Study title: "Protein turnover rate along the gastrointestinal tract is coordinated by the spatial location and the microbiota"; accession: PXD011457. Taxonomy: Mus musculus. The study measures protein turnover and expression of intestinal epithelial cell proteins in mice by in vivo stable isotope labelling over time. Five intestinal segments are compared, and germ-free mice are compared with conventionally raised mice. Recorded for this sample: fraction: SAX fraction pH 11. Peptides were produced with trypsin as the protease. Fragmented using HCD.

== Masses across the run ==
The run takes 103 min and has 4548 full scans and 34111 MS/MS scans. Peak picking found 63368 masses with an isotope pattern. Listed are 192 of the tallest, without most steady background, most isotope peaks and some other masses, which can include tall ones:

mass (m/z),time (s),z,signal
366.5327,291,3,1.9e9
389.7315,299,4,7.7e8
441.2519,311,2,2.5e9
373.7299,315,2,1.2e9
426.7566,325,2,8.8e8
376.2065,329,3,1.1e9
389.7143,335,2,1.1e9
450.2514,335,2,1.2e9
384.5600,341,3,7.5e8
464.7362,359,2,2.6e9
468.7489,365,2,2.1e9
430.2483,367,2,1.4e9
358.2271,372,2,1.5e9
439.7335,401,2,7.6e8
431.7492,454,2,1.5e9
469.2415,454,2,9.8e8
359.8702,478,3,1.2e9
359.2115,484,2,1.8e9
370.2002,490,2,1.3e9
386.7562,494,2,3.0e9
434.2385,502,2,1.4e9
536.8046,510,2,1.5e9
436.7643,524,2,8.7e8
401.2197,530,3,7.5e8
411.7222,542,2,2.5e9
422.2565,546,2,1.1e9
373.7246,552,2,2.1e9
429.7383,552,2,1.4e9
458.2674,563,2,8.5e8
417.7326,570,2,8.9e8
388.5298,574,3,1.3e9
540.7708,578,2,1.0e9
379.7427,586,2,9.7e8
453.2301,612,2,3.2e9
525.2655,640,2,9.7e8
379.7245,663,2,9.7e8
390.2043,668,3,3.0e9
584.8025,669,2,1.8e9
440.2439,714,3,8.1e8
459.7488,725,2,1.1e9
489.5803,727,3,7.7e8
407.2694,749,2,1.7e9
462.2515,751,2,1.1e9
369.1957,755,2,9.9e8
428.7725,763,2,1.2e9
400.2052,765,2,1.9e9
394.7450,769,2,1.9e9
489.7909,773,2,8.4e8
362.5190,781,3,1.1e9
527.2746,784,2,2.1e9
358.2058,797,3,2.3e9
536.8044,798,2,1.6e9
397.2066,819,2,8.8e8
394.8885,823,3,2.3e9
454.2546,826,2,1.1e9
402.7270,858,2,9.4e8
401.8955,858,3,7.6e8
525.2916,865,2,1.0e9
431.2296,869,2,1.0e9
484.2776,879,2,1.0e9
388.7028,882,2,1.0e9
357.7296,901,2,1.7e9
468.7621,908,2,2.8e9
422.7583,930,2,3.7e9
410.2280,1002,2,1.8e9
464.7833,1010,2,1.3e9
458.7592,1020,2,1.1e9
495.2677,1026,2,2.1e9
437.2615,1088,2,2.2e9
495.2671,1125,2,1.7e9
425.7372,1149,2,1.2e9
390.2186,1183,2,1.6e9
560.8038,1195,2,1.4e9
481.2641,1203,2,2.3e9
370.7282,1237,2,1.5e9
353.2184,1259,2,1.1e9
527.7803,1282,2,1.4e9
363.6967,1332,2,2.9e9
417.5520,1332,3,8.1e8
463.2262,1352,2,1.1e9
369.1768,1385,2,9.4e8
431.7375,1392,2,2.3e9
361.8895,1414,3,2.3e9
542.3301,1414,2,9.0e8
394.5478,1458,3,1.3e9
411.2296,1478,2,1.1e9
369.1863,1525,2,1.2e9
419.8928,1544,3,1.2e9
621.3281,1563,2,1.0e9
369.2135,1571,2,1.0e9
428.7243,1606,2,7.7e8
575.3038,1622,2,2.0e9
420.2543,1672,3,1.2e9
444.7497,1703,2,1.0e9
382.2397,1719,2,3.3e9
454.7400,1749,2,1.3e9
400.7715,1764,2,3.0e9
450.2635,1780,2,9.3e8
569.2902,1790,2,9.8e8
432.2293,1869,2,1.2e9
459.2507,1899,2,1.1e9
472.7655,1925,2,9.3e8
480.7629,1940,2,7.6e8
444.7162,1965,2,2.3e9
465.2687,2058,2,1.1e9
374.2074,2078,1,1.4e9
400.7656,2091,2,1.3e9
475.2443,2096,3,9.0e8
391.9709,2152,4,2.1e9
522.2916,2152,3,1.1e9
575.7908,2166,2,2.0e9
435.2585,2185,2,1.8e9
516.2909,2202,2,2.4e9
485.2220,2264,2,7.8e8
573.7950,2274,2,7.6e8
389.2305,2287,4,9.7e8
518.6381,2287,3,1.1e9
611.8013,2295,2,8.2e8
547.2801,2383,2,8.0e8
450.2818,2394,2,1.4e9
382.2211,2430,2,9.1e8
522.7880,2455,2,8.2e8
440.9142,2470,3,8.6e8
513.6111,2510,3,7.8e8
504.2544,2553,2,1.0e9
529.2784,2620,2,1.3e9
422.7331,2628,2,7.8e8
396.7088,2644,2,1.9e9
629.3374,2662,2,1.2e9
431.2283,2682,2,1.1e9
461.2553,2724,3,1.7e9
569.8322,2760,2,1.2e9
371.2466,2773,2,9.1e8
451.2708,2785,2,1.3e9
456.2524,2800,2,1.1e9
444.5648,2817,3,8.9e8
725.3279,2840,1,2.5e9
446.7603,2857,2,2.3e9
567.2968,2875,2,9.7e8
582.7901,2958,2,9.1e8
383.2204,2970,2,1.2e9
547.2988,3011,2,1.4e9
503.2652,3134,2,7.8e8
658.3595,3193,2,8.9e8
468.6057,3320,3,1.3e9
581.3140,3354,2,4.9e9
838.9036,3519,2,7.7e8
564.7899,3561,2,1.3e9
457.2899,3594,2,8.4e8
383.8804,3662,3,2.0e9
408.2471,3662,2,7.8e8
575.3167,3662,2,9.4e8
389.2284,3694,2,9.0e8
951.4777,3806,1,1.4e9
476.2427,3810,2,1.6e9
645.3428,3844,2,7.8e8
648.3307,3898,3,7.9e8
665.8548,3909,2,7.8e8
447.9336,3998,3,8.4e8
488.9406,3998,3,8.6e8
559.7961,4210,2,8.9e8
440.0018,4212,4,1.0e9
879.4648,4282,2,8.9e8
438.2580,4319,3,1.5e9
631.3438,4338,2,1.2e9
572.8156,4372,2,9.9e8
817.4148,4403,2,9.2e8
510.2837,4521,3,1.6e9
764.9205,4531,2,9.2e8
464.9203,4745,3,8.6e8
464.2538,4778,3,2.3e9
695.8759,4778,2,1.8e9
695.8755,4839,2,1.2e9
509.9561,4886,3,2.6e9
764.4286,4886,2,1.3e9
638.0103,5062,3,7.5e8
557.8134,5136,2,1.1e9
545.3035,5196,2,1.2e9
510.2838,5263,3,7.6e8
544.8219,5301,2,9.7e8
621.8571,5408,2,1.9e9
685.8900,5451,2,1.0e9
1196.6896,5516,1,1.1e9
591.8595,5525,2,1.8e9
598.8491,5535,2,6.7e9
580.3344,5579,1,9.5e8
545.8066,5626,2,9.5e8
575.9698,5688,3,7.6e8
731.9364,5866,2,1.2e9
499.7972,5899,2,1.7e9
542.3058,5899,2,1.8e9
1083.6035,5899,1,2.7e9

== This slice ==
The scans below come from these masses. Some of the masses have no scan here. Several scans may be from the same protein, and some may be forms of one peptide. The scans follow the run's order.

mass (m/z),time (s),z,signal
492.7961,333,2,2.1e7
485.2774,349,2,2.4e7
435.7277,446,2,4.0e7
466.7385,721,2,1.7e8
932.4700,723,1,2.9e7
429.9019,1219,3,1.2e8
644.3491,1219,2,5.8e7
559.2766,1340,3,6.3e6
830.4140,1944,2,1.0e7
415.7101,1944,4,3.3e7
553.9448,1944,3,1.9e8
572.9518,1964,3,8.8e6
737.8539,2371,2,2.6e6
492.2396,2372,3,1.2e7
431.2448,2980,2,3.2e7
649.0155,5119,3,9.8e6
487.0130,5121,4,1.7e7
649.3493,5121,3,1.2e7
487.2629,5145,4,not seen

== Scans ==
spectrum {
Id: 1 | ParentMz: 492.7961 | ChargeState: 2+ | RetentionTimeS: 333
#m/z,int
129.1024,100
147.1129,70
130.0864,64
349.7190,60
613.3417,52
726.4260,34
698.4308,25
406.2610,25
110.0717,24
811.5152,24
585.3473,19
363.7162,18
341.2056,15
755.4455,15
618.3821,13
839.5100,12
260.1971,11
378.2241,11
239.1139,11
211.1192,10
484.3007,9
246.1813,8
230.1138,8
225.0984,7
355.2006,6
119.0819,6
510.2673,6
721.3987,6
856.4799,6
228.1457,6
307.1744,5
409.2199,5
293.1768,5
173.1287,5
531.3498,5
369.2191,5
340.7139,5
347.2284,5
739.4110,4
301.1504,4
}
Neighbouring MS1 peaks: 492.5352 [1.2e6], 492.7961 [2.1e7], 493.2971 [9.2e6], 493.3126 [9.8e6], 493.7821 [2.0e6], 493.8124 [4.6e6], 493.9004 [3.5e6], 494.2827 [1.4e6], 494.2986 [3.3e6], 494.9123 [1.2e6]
What it could be:
- KTHSLATVK [0.99]
Source protein: Hexokinase HKDC1 (Hkdc1, Q91W97)
Ion assignments: y_1 +K 147.1129; y_2 +V 246.1813; y_3 +T 347.2284; y_5 +LA 531.3498; y_6 +S 618.3821; y_7 +H 755.4455; y_7^2+ 378.2241; b_7 739.4110; y_1-H2O 129.1024; y_1-NH3 130.0864; y_7-H2O^2+ 369.2191; b_7-H2O 721.3987; HSLA internal 409.2199; imm(H) 110.0717
Probable second peptide in the scan: ARKQEIIK (2+, m/z 493.31): b_2 228.1457; y_2 260.1971; b_4 484.3007; b_5 613.3417; b_6 726.4260; b_7 839.5100

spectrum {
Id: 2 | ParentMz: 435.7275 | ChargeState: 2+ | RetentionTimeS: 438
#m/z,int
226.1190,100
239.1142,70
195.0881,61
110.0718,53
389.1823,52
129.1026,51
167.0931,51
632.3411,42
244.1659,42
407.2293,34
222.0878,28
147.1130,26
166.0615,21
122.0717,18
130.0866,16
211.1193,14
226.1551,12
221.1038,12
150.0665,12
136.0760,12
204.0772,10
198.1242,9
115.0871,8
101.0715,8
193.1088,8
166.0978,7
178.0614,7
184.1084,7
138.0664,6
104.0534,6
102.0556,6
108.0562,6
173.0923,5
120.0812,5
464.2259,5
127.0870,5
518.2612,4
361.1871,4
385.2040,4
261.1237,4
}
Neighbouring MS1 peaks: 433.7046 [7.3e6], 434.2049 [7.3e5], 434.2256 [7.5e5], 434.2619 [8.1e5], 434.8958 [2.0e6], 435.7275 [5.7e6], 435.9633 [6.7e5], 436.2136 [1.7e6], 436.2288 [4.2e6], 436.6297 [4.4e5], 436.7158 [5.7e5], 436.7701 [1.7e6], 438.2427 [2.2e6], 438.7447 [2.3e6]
What it could be:
- THPQYPK [0.99]
Source protein: Hexokinase HKDC1 (Hkdc1, Q91W97)
Ion assignments: y_1 +K 147.1130; y_2 +P 244.1659; y_3 +Y 407.2293; y_5 +PQ 632.3411; y_6^2+ +H 385.2040; b_2 +TH 239.1142; b_4 +PQ 464.2259; y_1-H2O 129.1026; y_1-NH3 130.0866; y_2-H2O 226.1551; y_4-NH3 518.2612; b_2-H2O 221.1038; a_2 211.1193; PQY internal 389.1823; imm(Q) 101.0715; imm(H) 110.0718; imm(Y) 136.0760

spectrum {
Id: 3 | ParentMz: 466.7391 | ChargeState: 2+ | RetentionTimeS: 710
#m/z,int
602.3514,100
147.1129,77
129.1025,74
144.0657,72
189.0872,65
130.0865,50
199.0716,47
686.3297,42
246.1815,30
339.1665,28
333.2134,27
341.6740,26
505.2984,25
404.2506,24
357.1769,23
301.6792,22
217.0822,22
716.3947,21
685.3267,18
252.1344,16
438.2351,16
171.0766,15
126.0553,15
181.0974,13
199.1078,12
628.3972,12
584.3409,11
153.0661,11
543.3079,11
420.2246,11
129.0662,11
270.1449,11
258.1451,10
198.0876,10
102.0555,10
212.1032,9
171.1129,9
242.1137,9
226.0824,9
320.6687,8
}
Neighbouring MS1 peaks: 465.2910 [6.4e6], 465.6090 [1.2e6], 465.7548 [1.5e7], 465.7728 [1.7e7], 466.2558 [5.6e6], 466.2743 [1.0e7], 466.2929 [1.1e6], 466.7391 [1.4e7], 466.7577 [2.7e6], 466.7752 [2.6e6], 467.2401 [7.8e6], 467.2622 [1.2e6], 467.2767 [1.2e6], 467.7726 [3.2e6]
What it could be:
- DTNPTASVK [0.99]
Source protein: Hexokinase HKDC1 (Hkdc1, Q91W97)
Ion assignments: y_1 +K 147.1129; y_2 +V 246.1815; y_3 +S 333.2134; y_4 +A 404.2506; y_5 +T 505.2984; y_6 +P 602.3514; y_6^2+ 301.6792; y_7 +N 716.3947; b_2 +DT 217.0822; y_1-H2O 129.1025; y_1-NH3 130.0865; y_6-H2O 584.3409; b_2-H2O 199.0716; a_2 189.0872; PT-CO internal 171.1129; PT-H2O internal 181.0974; PT internal 199.1078; NP internal 212.1032; PTA-H2O internal 252.1344; ASV internal 258.1451; PTA internal 270.1449; PTAS internal 357.1769

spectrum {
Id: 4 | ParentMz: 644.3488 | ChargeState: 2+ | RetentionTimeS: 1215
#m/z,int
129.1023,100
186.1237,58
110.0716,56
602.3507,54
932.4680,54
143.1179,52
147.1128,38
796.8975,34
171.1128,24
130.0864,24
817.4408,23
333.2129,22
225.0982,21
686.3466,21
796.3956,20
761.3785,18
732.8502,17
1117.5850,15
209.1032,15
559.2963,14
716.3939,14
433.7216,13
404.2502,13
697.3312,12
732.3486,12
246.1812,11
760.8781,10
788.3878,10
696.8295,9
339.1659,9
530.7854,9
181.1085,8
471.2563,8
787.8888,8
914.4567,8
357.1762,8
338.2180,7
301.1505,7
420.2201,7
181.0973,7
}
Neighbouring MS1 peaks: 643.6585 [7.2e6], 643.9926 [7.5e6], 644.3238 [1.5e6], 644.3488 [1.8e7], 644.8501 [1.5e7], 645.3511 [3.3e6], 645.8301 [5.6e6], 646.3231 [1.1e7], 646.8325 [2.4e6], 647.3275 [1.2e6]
Compared with scan 3, this peptide measures about 355.22 Da heavier. The peaks in common include scan 3's y_1, y_2, y_3, y_4, y_6 and y_7.
What it could be:
- GLGKDTNPTASVK [0.99]
Source protein: Hexokinase HKDC1 (Hkdc1, Q91W97)
Ion assignments: y_1 +K 147.1128; y_2 +V 246.1812; y_3 +S 333.2129; y_4 +A 404.2502; y_6 +PT 602.3507; y_7 +N 716.3939; y_8 +T 817.4408; y_9 +D 932.4680; y_10^2+ +K 530.7854; y_11 +G 1117.5850; y_11^2+ 559.2963; b_2 +GL 171.1128; b_5 +GKD 471.2563; b_7 +TN 686.3466; y_1-H2O 129.1023; y_1-NH3 130.0864; y_9-H2O 914.4567; b_4-H2O 338.2180; b_9-H2O^2+ 433.7216; a_2 143.1179; GK internal 186.1237; GKD internal 301.1505; PTAS internal 357.1762

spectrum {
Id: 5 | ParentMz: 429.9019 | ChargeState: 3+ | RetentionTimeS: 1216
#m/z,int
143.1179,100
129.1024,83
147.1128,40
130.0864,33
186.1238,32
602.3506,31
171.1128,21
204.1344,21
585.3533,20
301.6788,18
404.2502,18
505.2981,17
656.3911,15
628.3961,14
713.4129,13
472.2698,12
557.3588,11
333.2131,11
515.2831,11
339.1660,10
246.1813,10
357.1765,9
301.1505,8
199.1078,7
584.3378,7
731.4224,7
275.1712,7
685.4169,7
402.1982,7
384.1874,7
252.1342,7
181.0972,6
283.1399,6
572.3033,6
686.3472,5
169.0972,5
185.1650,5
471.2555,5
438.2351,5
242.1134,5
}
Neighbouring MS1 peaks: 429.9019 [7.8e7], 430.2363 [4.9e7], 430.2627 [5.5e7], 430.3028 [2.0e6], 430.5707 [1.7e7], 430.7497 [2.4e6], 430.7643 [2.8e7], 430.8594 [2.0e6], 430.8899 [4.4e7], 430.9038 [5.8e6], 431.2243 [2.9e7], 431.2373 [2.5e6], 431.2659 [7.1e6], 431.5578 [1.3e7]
Same neutral mass as scan 4, at another charge and at about the same time. The peaks in common include that scan's b_2, b_5, b_7, y_1, y_2, y_3, y_4 and y_6.
What it could be:
- GLGKDTNPTASVK [0.99]
Source protein: Hexokinase HKDC1 (Hkdc1, Q91W97)
Ion assignments: y_1 +K 147.1128; y_2 +V 246.1813; y_3 +S 333.2131; y_4 +A 404.2502; y_5 +T 505.2981; y_6 +P 602.3506; y_6^2+ 301.6788; b_2 +GL 171.1128; b_5 +GKD 471.2555; b_6 +T 572.3033; b_7 +N 686.3472; y_1-H2O 129.1024; y_1-NH3 130.0864; y_6-H2O 584.3378; a_2 143.1179; PT-H2O internal 181.0972; GK internal 186.1238; PT internal 199.1078; GKD internal 301.1505; PTAS internal 357.1765; NPTA internal 384.1874; GKDT internal 402.1982

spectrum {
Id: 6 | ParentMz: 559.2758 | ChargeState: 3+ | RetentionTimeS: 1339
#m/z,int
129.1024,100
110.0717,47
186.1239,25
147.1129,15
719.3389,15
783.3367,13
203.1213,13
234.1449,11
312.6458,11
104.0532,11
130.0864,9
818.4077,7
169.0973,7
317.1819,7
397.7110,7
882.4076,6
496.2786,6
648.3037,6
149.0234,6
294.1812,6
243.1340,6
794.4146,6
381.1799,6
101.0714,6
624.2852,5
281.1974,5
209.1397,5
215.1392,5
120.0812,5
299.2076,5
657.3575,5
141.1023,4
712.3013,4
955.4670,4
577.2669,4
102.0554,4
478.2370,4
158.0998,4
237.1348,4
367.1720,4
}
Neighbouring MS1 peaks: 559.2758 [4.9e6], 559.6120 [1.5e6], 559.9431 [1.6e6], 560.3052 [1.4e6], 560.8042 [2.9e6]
What it could be:
- GKIETQHVAAMEM[+15.9949]SK [0.85]
- GKIETQHVAAM[+15.9949]EMSK [0.15]
Source protein: Hexokinase HKDC1 (Hkdc1, Q91W97)
Ion assignments, assuming the first: y_1 +K 147.1129; y_2 +S 234.1449; y_3 +M[+15.9949] 381.1799; y_6 +AME 712.3013; y_7 +A 783.3367; y_8 +V 882.4076; b_2 +GK 186.1239; b_3 +I 299.2076; b_6 +ETQ 657.3575; b_7 +H 794.4146; b_7^2+ 397.7110; y_1-H2O 129.1024; y_1-NH3 130.0864; y_3-CH4SO 317.1819; y_5-CH4SO 577.2669; y_6-CH4SO 648.3037; y_7-CH4SO 719.3389; y_8-CH4SO 818.4077; y_9-CH4SO 955.4670; b_2-NH3 169.0973; b_3-H2O 281.1974; b_3-H2O^2+ 141.1023; HV-CO internal 209.1397; IE-CO internal 215.1392; HV internal 237.1348; IE internal 243.1340; TQH internal 367.1720; imm(Q) 101.0714; imm(E) 102.0554; imm(M) 104.0532; imm(H) 110.0717

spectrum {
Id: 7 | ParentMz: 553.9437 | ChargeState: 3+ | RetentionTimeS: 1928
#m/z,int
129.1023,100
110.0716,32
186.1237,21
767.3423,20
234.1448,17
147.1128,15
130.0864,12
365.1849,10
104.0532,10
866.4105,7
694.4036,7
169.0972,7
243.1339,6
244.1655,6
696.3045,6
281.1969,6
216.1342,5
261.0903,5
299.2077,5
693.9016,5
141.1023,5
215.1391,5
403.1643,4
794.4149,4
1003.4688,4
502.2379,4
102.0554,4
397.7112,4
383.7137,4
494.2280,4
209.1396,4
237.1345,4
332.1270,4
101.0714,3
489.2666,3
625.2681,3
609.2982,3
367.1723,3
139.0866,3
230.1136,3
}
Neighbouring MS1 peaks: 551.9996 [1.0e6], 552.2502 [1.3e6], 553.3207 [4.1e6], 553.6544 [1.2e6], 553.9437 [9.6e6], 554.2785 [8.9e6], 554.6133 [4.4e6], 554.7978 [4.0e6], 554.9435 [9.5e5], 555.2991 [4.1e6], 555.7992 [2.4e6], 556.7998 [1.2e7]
Compared with scan 6, the neutral mass is about 16.00 Da lighter. The peaks in common include scan 6's b_2, b_3, b_7, b_7^2+, y_1 and y_2. Moved by the same mass: scan 6's y_3 to 365.1849, y_6 to 696.3045, y_7 to 767.3423, y_8 to 866.4105.
What it could be:
- GKIETQHVAAMEMSK [0.99]
Source protein: Hexokinase HKDC1 (Hkdc1, Q91W97)
Ion assignments: y_1 +K 147.1128; y_2 +S 234.1448; y_3 +M 365.1849; y_4 +E 494.2280; y_5 +M 625.2681; y_6 +A 696.3045; y_7 +A 767.3423; y_8 +V 866.4105; y_9 +H 1003.4688; y_9^2+ 502.2379; b_2 +GK 186.1237; b_3 +I 299.2077; b_7 794.4149; b_7^2+ 397.7112; y_1-H2O 129.1023; y_1-NH3 130.0864; y_2-H2O 216.1342; b_2-NH3 169.0972; b_3-H2O 281.1969; b_3-H2O^2+ 141.1023; HV-CO internal 209.1396; IE-CO internal 215.1391; TQ internal 230.1136; HV internal 237.1345; IE internal 243.1339; ME internal 261.0903; AME internal 332.1270; TQH internal 367.1723; AAME internal 403.1643; imm(Q) 101.0714; imm(E) 102.0554; imm(M) 104.0532; imm(H) 110.0716

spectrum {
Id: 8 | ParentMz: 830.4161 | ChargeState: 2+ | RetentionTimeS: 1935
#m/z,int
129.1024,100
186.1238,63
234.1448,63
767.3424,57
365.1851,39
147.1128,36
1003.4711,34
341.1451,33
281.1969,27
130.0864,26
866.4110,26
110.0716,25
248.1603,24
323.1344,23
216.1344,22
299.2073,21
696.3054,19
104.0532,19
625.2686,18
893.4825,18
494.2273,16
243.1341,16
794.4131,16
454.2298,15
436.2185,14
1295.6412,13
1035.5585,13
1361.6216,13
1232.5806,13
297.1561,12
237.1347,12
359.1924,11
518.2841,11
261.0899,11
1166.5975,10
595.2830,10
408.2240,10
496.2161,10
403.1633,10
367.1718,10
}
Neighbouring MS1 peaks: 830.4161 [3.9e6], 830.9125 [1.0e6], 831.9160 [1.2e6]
Same neutral mass as scan 7, in a different charge state and at about the same time. Recurring here: scan 7's y_2, y_3, y_4, y_5, y_6, y_7, y_8 and y_9.
What it could be:
- GKIETQHVAAMEMSK [0.99]
Source protein: Hexokinase HKDC1 (Hkdc1, Q91W97)
Ion assignments: y_1 +K 147.1128; y_2 +S 234.1448; y_3 +M 365.1851; y_4 +E 494.2273; y_5 +M 625.2686; y_6 +A 696.3054; y_7 +A 767.3424; y_8 +V 866.4110; y_9 +H 1003.4711; y_11 +TQ 1232.5806; y_12 +E 1361.6216; b_2 +GK 186.1238; b_3 +I 299.2073; b_7 794.4131; b_8 +V 893.4825; b_10 +AA 1035.5585; b_10^2+ 518.2841; b_11 +M 1166.5975; b_12 +E 1295.6412; y_1-H2O 129.1024; y_1-NH3 130.0864; y_2-H2O 216.1344; b_3-H2O 281.1969; HV internal 237.1347; IE internal 243.1341; ME internal 261.0899; TQH internal 367.1718; AAME internal 403.1633; ETQH internal 496.2161; imm(M) 104.0532; imm(H) 110.0716

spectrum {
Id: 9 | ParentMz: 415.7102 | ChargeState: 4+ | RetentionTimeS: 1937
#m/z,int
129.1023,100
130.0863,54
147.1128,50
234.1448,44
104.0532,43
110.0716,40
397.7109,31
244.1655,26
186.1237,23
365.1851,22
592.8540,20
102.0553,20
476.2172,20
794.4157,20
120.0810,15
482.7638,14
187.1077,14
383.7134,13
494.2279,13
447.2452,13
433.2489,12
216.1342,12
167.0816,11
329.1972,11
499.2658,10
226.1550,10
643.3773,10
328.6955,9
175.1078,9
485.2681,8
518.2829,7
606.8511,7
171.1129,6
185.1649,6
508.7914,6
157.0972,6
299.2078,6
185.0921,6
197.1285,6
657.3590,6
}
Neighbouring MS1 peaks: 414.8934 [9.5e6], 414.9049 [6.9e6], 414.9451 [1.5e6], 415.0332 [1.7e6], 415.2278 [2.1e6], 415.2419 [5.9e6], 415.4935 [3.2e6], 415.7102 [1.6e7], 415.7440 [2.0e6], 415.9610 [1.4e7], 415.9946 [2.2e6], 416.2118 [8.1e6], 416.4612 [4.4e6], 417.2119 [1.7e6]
Same neutral mass as scan 7, in a different charge state and at about the same time. Recurring here: that scan's b_2, b_3, b_7, b_7^2+, y_1, y_2, y_3 and y_4.
What it could be:
- GKIETQHVAAMEMSK [0.99]
Source protein: Hexokinase HKDC1 (Hkdc1, Q91W97)
Ion assignments: y_1 +K 147.1128; y_2 +S 234.1448; y_3 +M 365.1851; y_4 +E 494.2279; b_2 +GK 186.1237; b_3 +I 299.2078; b_6 +ETQ 657.3590; b_7 +H 794.4157; b_7^2+ 397.7109; b_8^2+ +V 447.2452; b_9^2+ +A 482.7638; b_10^2+ +A 518.2829; y_1-H2O 129.1023; y_1-NH3 130.0863; y_2-H2O 216.1342; y_4-H2O 476.2172; VA internal 171.1129; imm(E) 102.0553; imm(M) 104.0532; imm(H) 110.0716

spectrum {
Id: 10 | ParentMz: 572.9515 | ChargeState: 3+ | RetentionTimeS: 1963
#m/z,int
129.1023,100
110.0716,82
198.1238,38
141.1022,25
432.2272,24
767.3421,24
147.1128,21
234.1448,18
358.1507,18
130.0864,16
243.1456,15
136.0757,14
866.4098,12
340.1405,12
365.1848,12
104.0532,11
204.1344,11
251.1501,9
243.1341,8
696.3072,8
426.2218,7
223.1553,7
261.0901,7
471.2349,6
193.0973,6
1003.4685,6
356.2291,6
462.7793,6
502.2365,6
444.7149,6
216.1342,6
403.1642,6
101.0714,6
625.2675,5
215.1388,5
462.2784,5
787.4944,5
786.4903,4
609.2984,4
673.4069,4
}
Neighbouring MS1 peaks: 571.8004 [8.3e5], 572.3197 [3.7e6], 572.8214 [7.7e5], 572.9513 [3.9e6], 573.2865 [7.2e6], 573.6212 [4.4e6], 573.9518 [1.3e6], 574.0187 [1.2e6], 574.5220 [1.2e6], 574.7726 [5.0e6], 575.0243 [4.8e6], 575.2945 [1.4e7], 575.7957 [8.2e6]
Relative to scan 8, this peptide measures about 57.02 Da heavier. Recurring here: scan 8's y_1, y_2, y_3, y_5, y_6, y_7, y_8 and y_9. Moved by the same mass: scan 8's b_2 to 243.1456, b_3 to 356.2291.
What it could be:
- [+57.0215]-GKIETQHVAAMEMSK [0.65]
- GK[+57.0215]IETQHVAAMEMSK [0.10]
Source protein: Hexokinase HKDC1 (Hkdc1, Q91W97), if the peptide is right
Ion assignments, assuming the first: y_1 +K 147.1128; y_2 +S 234.1448; y_3 +M 365.1848; y_5 +ME 625.2675; y_6 +A 696.3072; y_7 +A 767.3421; y_8 +V 866.4098; y_9 +H 1003.4685; y_9^2+ 502.2365; b_2 +[+57.0215]-GK 243.1456; b_3 +I 356.2291; b_7^2+ 426.2218; y_1-H2O 129.1023; y_1-NH3 130.0864; y_2-H2O 216.1342; y_6-NH3^2+ 340.1405; IE-CO internal 215.1388; IE internal 243.1341; ME internal 261.0901; AAME internal 403.1642; imm(Q) 101.0714; imm(M) 104.0532; imm(H) 110.0716

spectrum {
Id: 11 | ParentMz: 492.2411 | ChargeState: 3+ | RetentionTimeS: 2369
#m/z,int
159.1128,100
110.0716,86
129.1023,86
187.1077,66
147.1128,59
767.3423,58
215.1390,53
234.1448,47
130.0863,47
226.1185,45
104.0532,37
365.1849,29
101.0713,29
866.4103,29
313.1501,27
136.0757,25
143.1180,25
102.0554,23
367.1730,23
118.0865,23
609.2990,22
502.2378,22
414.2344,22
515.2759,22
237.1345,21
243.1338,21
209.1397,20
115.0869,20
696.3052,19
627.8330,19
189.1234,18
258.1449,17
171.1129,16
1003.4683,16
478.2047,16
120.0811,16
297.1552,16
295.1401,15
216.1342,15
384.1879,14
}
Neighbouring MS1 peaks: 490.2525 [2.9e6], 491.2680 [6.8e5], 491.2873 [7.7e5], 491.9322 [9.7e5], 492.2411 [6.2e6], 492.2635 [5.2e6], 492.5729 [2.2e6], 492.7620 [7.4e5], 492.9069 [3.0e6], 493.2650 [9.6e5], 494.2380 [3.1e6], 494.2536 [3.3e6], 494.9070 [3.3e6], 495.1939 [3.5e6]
Against scan 7, this peptide measures about 185.11 Da lighter. The peaks in common include scan 7's y_1, y_2, y_3, y_6, y_7, y_8, y_9 and y_9^2+. Moved by the same mass: that scan's b_7 to 609.2990 (b_5 here).
What it could be:
- IETQHVAAMEMSK [0.99]
Source protein: Hexokinase HKDC1 (Hkdc1, Q91W97)
Ion assignments: y_1 +K 147.1128; y_2 +S 234.1448; y_3 +M 365.1849; y_6 +AME 696.3052; y_7 +A 767.3423; y_8 +V 866.4103; y_9 +H 1003.4683; y_9^2+ 502.2378; b_2 +IE 243.1338; b_5 +TQH 609.2990; y_1-H2O 129.1023; y_1-NH3 130.0863; y_2-H2O 216.1342; a_2 215.1390; VA-CO internal 143.1180; VA internal 171.1129; HV-CO internal 209.1397; HV internal 237.1345; TQH internal 367.1730; imm(Q) 101.0713; imm(E) 102.0554; imm(M) 104.0532; imm(H) 110.0716

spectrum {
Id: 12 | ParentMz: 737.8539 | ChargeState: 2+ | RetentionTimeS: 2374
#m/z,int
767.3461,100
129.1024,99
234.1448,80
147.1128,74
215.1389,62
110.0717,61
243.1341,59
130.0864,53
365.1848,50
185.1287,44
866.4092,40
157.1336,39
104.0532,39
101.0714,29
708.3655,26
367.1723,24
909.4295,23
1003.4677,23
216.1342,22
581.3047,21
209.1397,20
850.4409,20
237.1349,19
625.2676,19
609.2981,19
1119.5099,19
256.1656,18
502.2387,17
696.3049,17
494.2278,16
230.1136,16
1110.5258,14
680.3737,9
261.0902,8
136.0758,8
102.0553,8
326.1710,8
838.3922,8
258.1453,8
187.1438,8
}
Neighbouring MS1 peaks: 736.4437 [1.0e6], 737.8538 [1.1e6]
Same neutral mass as scan 11, in a different charge state and at about the same time. Shared peaks include that scan's y_1, y_2, y_3, y_6, y_7, y_8, y_9 and y_9^2+.
What it could be:
- IETQHVAAMEMSK [0.99]
Source protein: Hexokinase HKDC1 (Hkdc1, Q91W97)
Ion assignments: y_1 +K 147.1128; y_2 +S 234.1448; y_3 +M 365.1848; y_4 +E 494.2278; y_5 +M 625.2676; y_6 +A 696.3049; y_7 +A 767.3461; y_8 +V 866.4092; y_9 +H 1003.4677; y_9^2+ 502.2387; b_2 +IE 243.1341; b_5 +TQH 609.2981; b_6 +V 708.3655; b_8 +AA 850.4409; b_10 +ME 1110.5258; y_1-H2O 129.1024; y_1-NH3 130.0864; y_2-H2O 216.1342; b_3-H2O 326.1710; a_2 215.1389; a_5 581.3047; a_6 680.3737; HV-CO internal 209.1397; TQ internal 230.1136; HV internal 237.1349; ME internal 261.0902; TQH internal 367.1723; imm(Q) 101.0714; imm(E) 102.0553; imm(M) 104.0532; imm(H) 110.0717

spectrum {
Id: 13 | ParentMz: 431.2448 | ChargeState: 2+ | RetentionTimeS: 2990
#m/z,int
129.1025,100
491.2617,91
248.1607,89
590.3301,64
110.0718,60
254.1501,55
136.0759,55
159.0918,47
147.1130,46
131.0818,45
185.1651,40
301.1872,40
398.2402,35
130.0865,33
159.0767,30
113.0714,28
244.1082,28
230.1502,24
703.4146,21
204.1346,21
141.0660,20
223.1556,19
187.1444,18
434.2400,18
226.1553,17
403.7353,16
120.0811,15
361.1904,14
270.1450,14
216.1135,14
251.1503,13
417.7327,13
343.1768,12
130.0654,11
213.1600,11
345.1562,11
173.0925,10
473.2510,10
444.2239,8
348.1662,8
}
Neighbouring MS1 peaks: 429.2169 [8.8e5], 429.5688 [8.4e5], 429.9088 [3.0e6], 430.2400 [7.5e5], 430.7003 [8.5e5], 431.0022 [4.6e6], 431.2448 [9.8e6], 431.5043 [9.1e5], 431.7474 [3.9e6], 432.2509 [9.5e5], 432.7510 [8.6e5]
What it could be:
- GTLVGWTK [0.99]
Source protein: Hexokinase HKDC1 (Hkdc1, Q91W97)
Ion assignments: y_1 +K 147.1130; y_2 +T 248.1607; y_3 +W 434.2400; y_4 +G 491.2617; y_5 +V 590.3301; y_6 +L 703.4146; b_2 +GT 159.0767; y_1-H2O 129.1025; y_1-NH3 130.0865; y_2-H2O 230.1502; y_4-H2O 473.2510; b_2-H2O 141.0660; b_3-H2O 254.1501; a_2 131.0818; LV-CO internal 185.1651; LV internal 213.1600; GW-CO internal 216.1135; GW internal 244.1082; VGW internal 343.1768; GWT internal 345.1562; VGWT internal 444.2239; imm(W) 159.0918

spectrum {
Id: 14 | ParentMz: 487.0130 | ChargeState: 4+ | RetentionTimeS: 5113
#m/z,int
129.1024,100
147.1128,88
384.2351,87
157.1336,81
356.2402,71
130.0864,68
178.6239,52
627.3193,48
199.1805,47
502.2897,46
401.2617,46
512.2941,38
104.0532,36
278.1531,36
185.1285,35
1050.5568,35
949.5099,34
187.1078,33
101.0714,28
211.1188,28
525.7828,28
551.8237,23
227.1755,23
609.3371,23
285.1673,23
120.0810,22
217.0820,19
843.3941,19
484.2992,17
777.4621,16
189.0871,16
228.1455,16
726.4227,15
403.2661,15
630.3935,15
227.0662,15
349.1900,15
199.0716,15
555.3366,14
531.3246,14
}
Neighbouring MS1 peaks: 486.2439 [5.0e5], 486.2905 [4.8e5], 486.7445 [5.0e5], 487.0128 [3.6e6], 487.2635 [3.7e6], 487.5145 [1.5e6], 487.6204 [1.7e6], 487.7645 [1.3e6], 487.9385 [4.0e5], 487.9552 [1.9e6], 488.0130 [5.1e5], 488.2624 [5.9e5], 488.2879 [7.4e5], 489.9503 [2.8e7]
What it could be:
- ARGVQDTDVVNRLATAMK [0.99]
Source protein: Hexokinase HKDC1 (Hkdc1, Q91W97)
Ion assignments: y_1 +K 147.1128; y_2 +M 278.1531; y_3 +A 349.1900; y_9^2+ 502.2897; y_10^2+ +V 551.8237; y_11^2+ +D 609.3371; b_2 +AR 228.1455; b_3 +G 285.1673; b_4 +V 384.2351; b_5 +Q 512.2941; b_6 +D 627.3193; b_8 +TD 843.3941; y_1-H2O 129.1024; y_1-NH3 130.0864; b_2-NH3 211.1188; a_4 356.2402; a_5 484.2992; DT-CO internal 189.0871; DT-H2O internal 199.0716; DT internal 217.0820; imm(Q) 101.0714; imm(M) 104.0532
Probable second peptide in the scan: ALLLTGDFVQAGKK (3+, m/z 487.62): b_2 185.1285; y_4 403.2661; y_5 531.3246; y_6 630.3935; y_7 777.4621; y_9 949.5099; y_10 1050.5568

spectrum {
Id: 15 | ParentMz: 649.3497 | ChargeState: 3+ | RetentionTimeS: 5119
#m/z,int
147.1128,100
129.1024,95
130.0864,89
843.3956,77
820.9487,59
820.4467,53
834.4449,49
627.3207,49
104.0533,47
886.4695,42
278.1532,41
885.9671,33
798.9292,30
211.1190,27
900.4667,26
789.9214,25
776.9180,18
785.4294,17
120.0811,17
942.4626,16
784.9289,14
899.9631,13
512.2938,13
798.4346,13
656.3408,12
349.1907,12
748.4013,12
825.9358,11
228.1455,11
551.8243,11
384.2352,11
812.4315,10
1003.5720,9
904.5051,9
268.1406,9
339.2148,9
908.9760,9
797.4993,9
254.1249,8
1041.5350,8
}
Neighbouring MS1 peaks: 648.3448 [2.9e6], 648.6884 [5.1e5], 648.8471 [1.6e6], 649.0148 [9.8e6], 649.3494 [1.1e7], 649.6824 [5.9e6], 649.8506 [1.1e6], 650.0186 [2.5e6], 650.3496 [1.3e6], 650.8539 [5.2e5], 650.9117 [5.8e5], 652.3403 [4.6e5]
What it could be:
- ARGVQDTDVVNRLATAMK picked at isotope +1 [0.99]
Source protein: Hexokinase HKDC1 (Hkdc1, Q91W97)
Ion assignments: y_1 +K 147.1128; y_2 +M 278.1532; y_3 +A 349.1907; y_8 904.5051; y_9 +V 1003.5720; y_10^2+ +V 551.8243; b_2 +AR 228.1455; b_4 +GV 384.2352; b_5 +Q 512.2938; b_6 +D 627.3207; b_8 +TD 843.3956; b_9 +V 942.4626; b_10 +V 1041.5350; b_12^2+ +NR 656.3408; b_14^2+ +LA 748.4013; b_15^2+ +T 798.9292; b_16^2+ +A 834.4449; b_17^2+ +M 899.9631; y_1-H2O 129.1024; y_1-NH3 130.0864; b_2-NH3 211.1190; b_3-NH3 268.1406; b_15-H2O^2+ 789.9214; b_16-NH3^2+ 825.9358; imm(M) 104.0533; b_17^2+ isotope 900.4667

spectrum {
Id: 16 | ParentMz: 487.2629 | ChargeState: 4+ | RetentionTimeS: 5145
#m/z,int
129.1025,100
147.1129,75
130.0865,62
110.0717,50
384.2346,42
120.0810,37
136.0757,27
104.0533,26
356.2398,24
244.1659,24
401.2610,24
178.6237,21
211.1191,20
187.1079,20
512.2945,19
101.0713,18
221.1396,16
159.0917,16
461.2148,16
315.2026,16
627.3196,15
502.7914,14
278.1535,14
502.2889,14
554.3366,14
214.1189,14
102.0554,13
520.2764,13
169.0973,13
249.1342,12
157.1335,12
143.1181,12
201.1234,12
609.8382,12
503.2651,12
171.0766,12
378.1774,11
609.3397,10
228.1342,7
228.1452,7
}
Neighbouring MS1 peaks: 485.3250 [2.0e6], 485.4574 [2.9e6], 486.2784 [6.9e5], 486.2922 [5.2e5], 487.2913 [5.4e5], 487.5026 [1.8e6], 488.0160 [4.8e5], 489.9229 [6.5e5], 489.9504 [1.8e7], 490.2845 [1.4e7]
What it could be:
- ARGVQDTDVVNRLATAMK picked at isotope +1 [0.90]
Source protein: Hexokinase HKDC1 (Hkdc1, Q91W97)
Ion assignments: y_1 +K 147.1129; y_2 +M 278.1535; y_9^2+ 502.2889; y_11^2+ +DV 609.3397; b_2 +AR 228.1452; b_4 +GV 384.2346; b_5 +Q 512.2945; b_6 +D 627.3196; y_1-H2O 129.1025; y_1-NH3 130.0865; y_5-H2O 503.2651; b_2-NH3 211.1191; a_4 356.2398; imm(Q) 101.0713; imm(M) 104.0533; y_9^2+ isotope 502.7914; y_11^2+ isotope 609.8382

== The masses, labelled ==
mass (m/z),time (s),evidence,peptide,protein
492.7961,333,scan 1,KTHSLATVK,Hkdc1
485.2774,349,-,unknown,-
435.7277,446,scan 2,THPQYPK,Hkdc1
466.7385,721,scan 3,DTNPTASVK,Hkdc1
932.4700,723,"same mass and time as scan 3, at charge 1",DTNPTASVK,Hkdc1
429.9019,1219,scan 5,GLGKDTNPTASVK,Hkdc1
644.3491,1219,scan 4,GLGKDTNPTASVK,Hkdc1
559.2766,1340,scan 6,GKIETQHVAAMEM[+15.9949]SK (site uncertain),Hkdc1
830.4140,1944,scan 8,GKIETQHVAAMEMSK,Hkdc1
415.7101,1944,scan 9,GKIETQHVAAMEMSK,Hkdc1
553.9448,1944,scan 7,GKIETQHVAAMEMSK,Hkdc1
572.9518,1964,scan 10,[+57.0215]-GKIETQHVAAMEMSK (uncertain),"Hkdc1, if the peptide is right"
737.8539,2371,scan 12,IETQHVAAMEMSK,Hkdc1
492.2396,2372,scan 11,IETQHVAAMEMSK,Hkdc1
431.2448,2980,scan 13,GTLVGWTK,Hkdc1
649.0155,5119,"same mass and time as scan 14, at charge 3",ARGVQDTDVVNRLATAMK,Hkdc1
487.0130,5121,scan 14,ARGVQDTDVVNRLATAMK,Hkdc1
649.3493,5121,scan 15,ARGVQDTDVVNRLATAMK picked at isotope +1,Hkdc1
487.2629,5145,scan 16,ARGVQDTDVVNRLATAMK picked at isotope +1,Hkdc1

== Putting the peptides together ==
- Scans 1, 2, 3, 4, 5, 6, 7, 8, 9, 11, 12, 13, 14, 15 and 16: 8 peptides of Hexokinase HKDC1 (Hkdc1, Q91W97). These scans cover residues 50-62, 177-194, 332-346, 419-425, 502-510 and 611-618 of its 915 residues. Scan 10 may belong here too.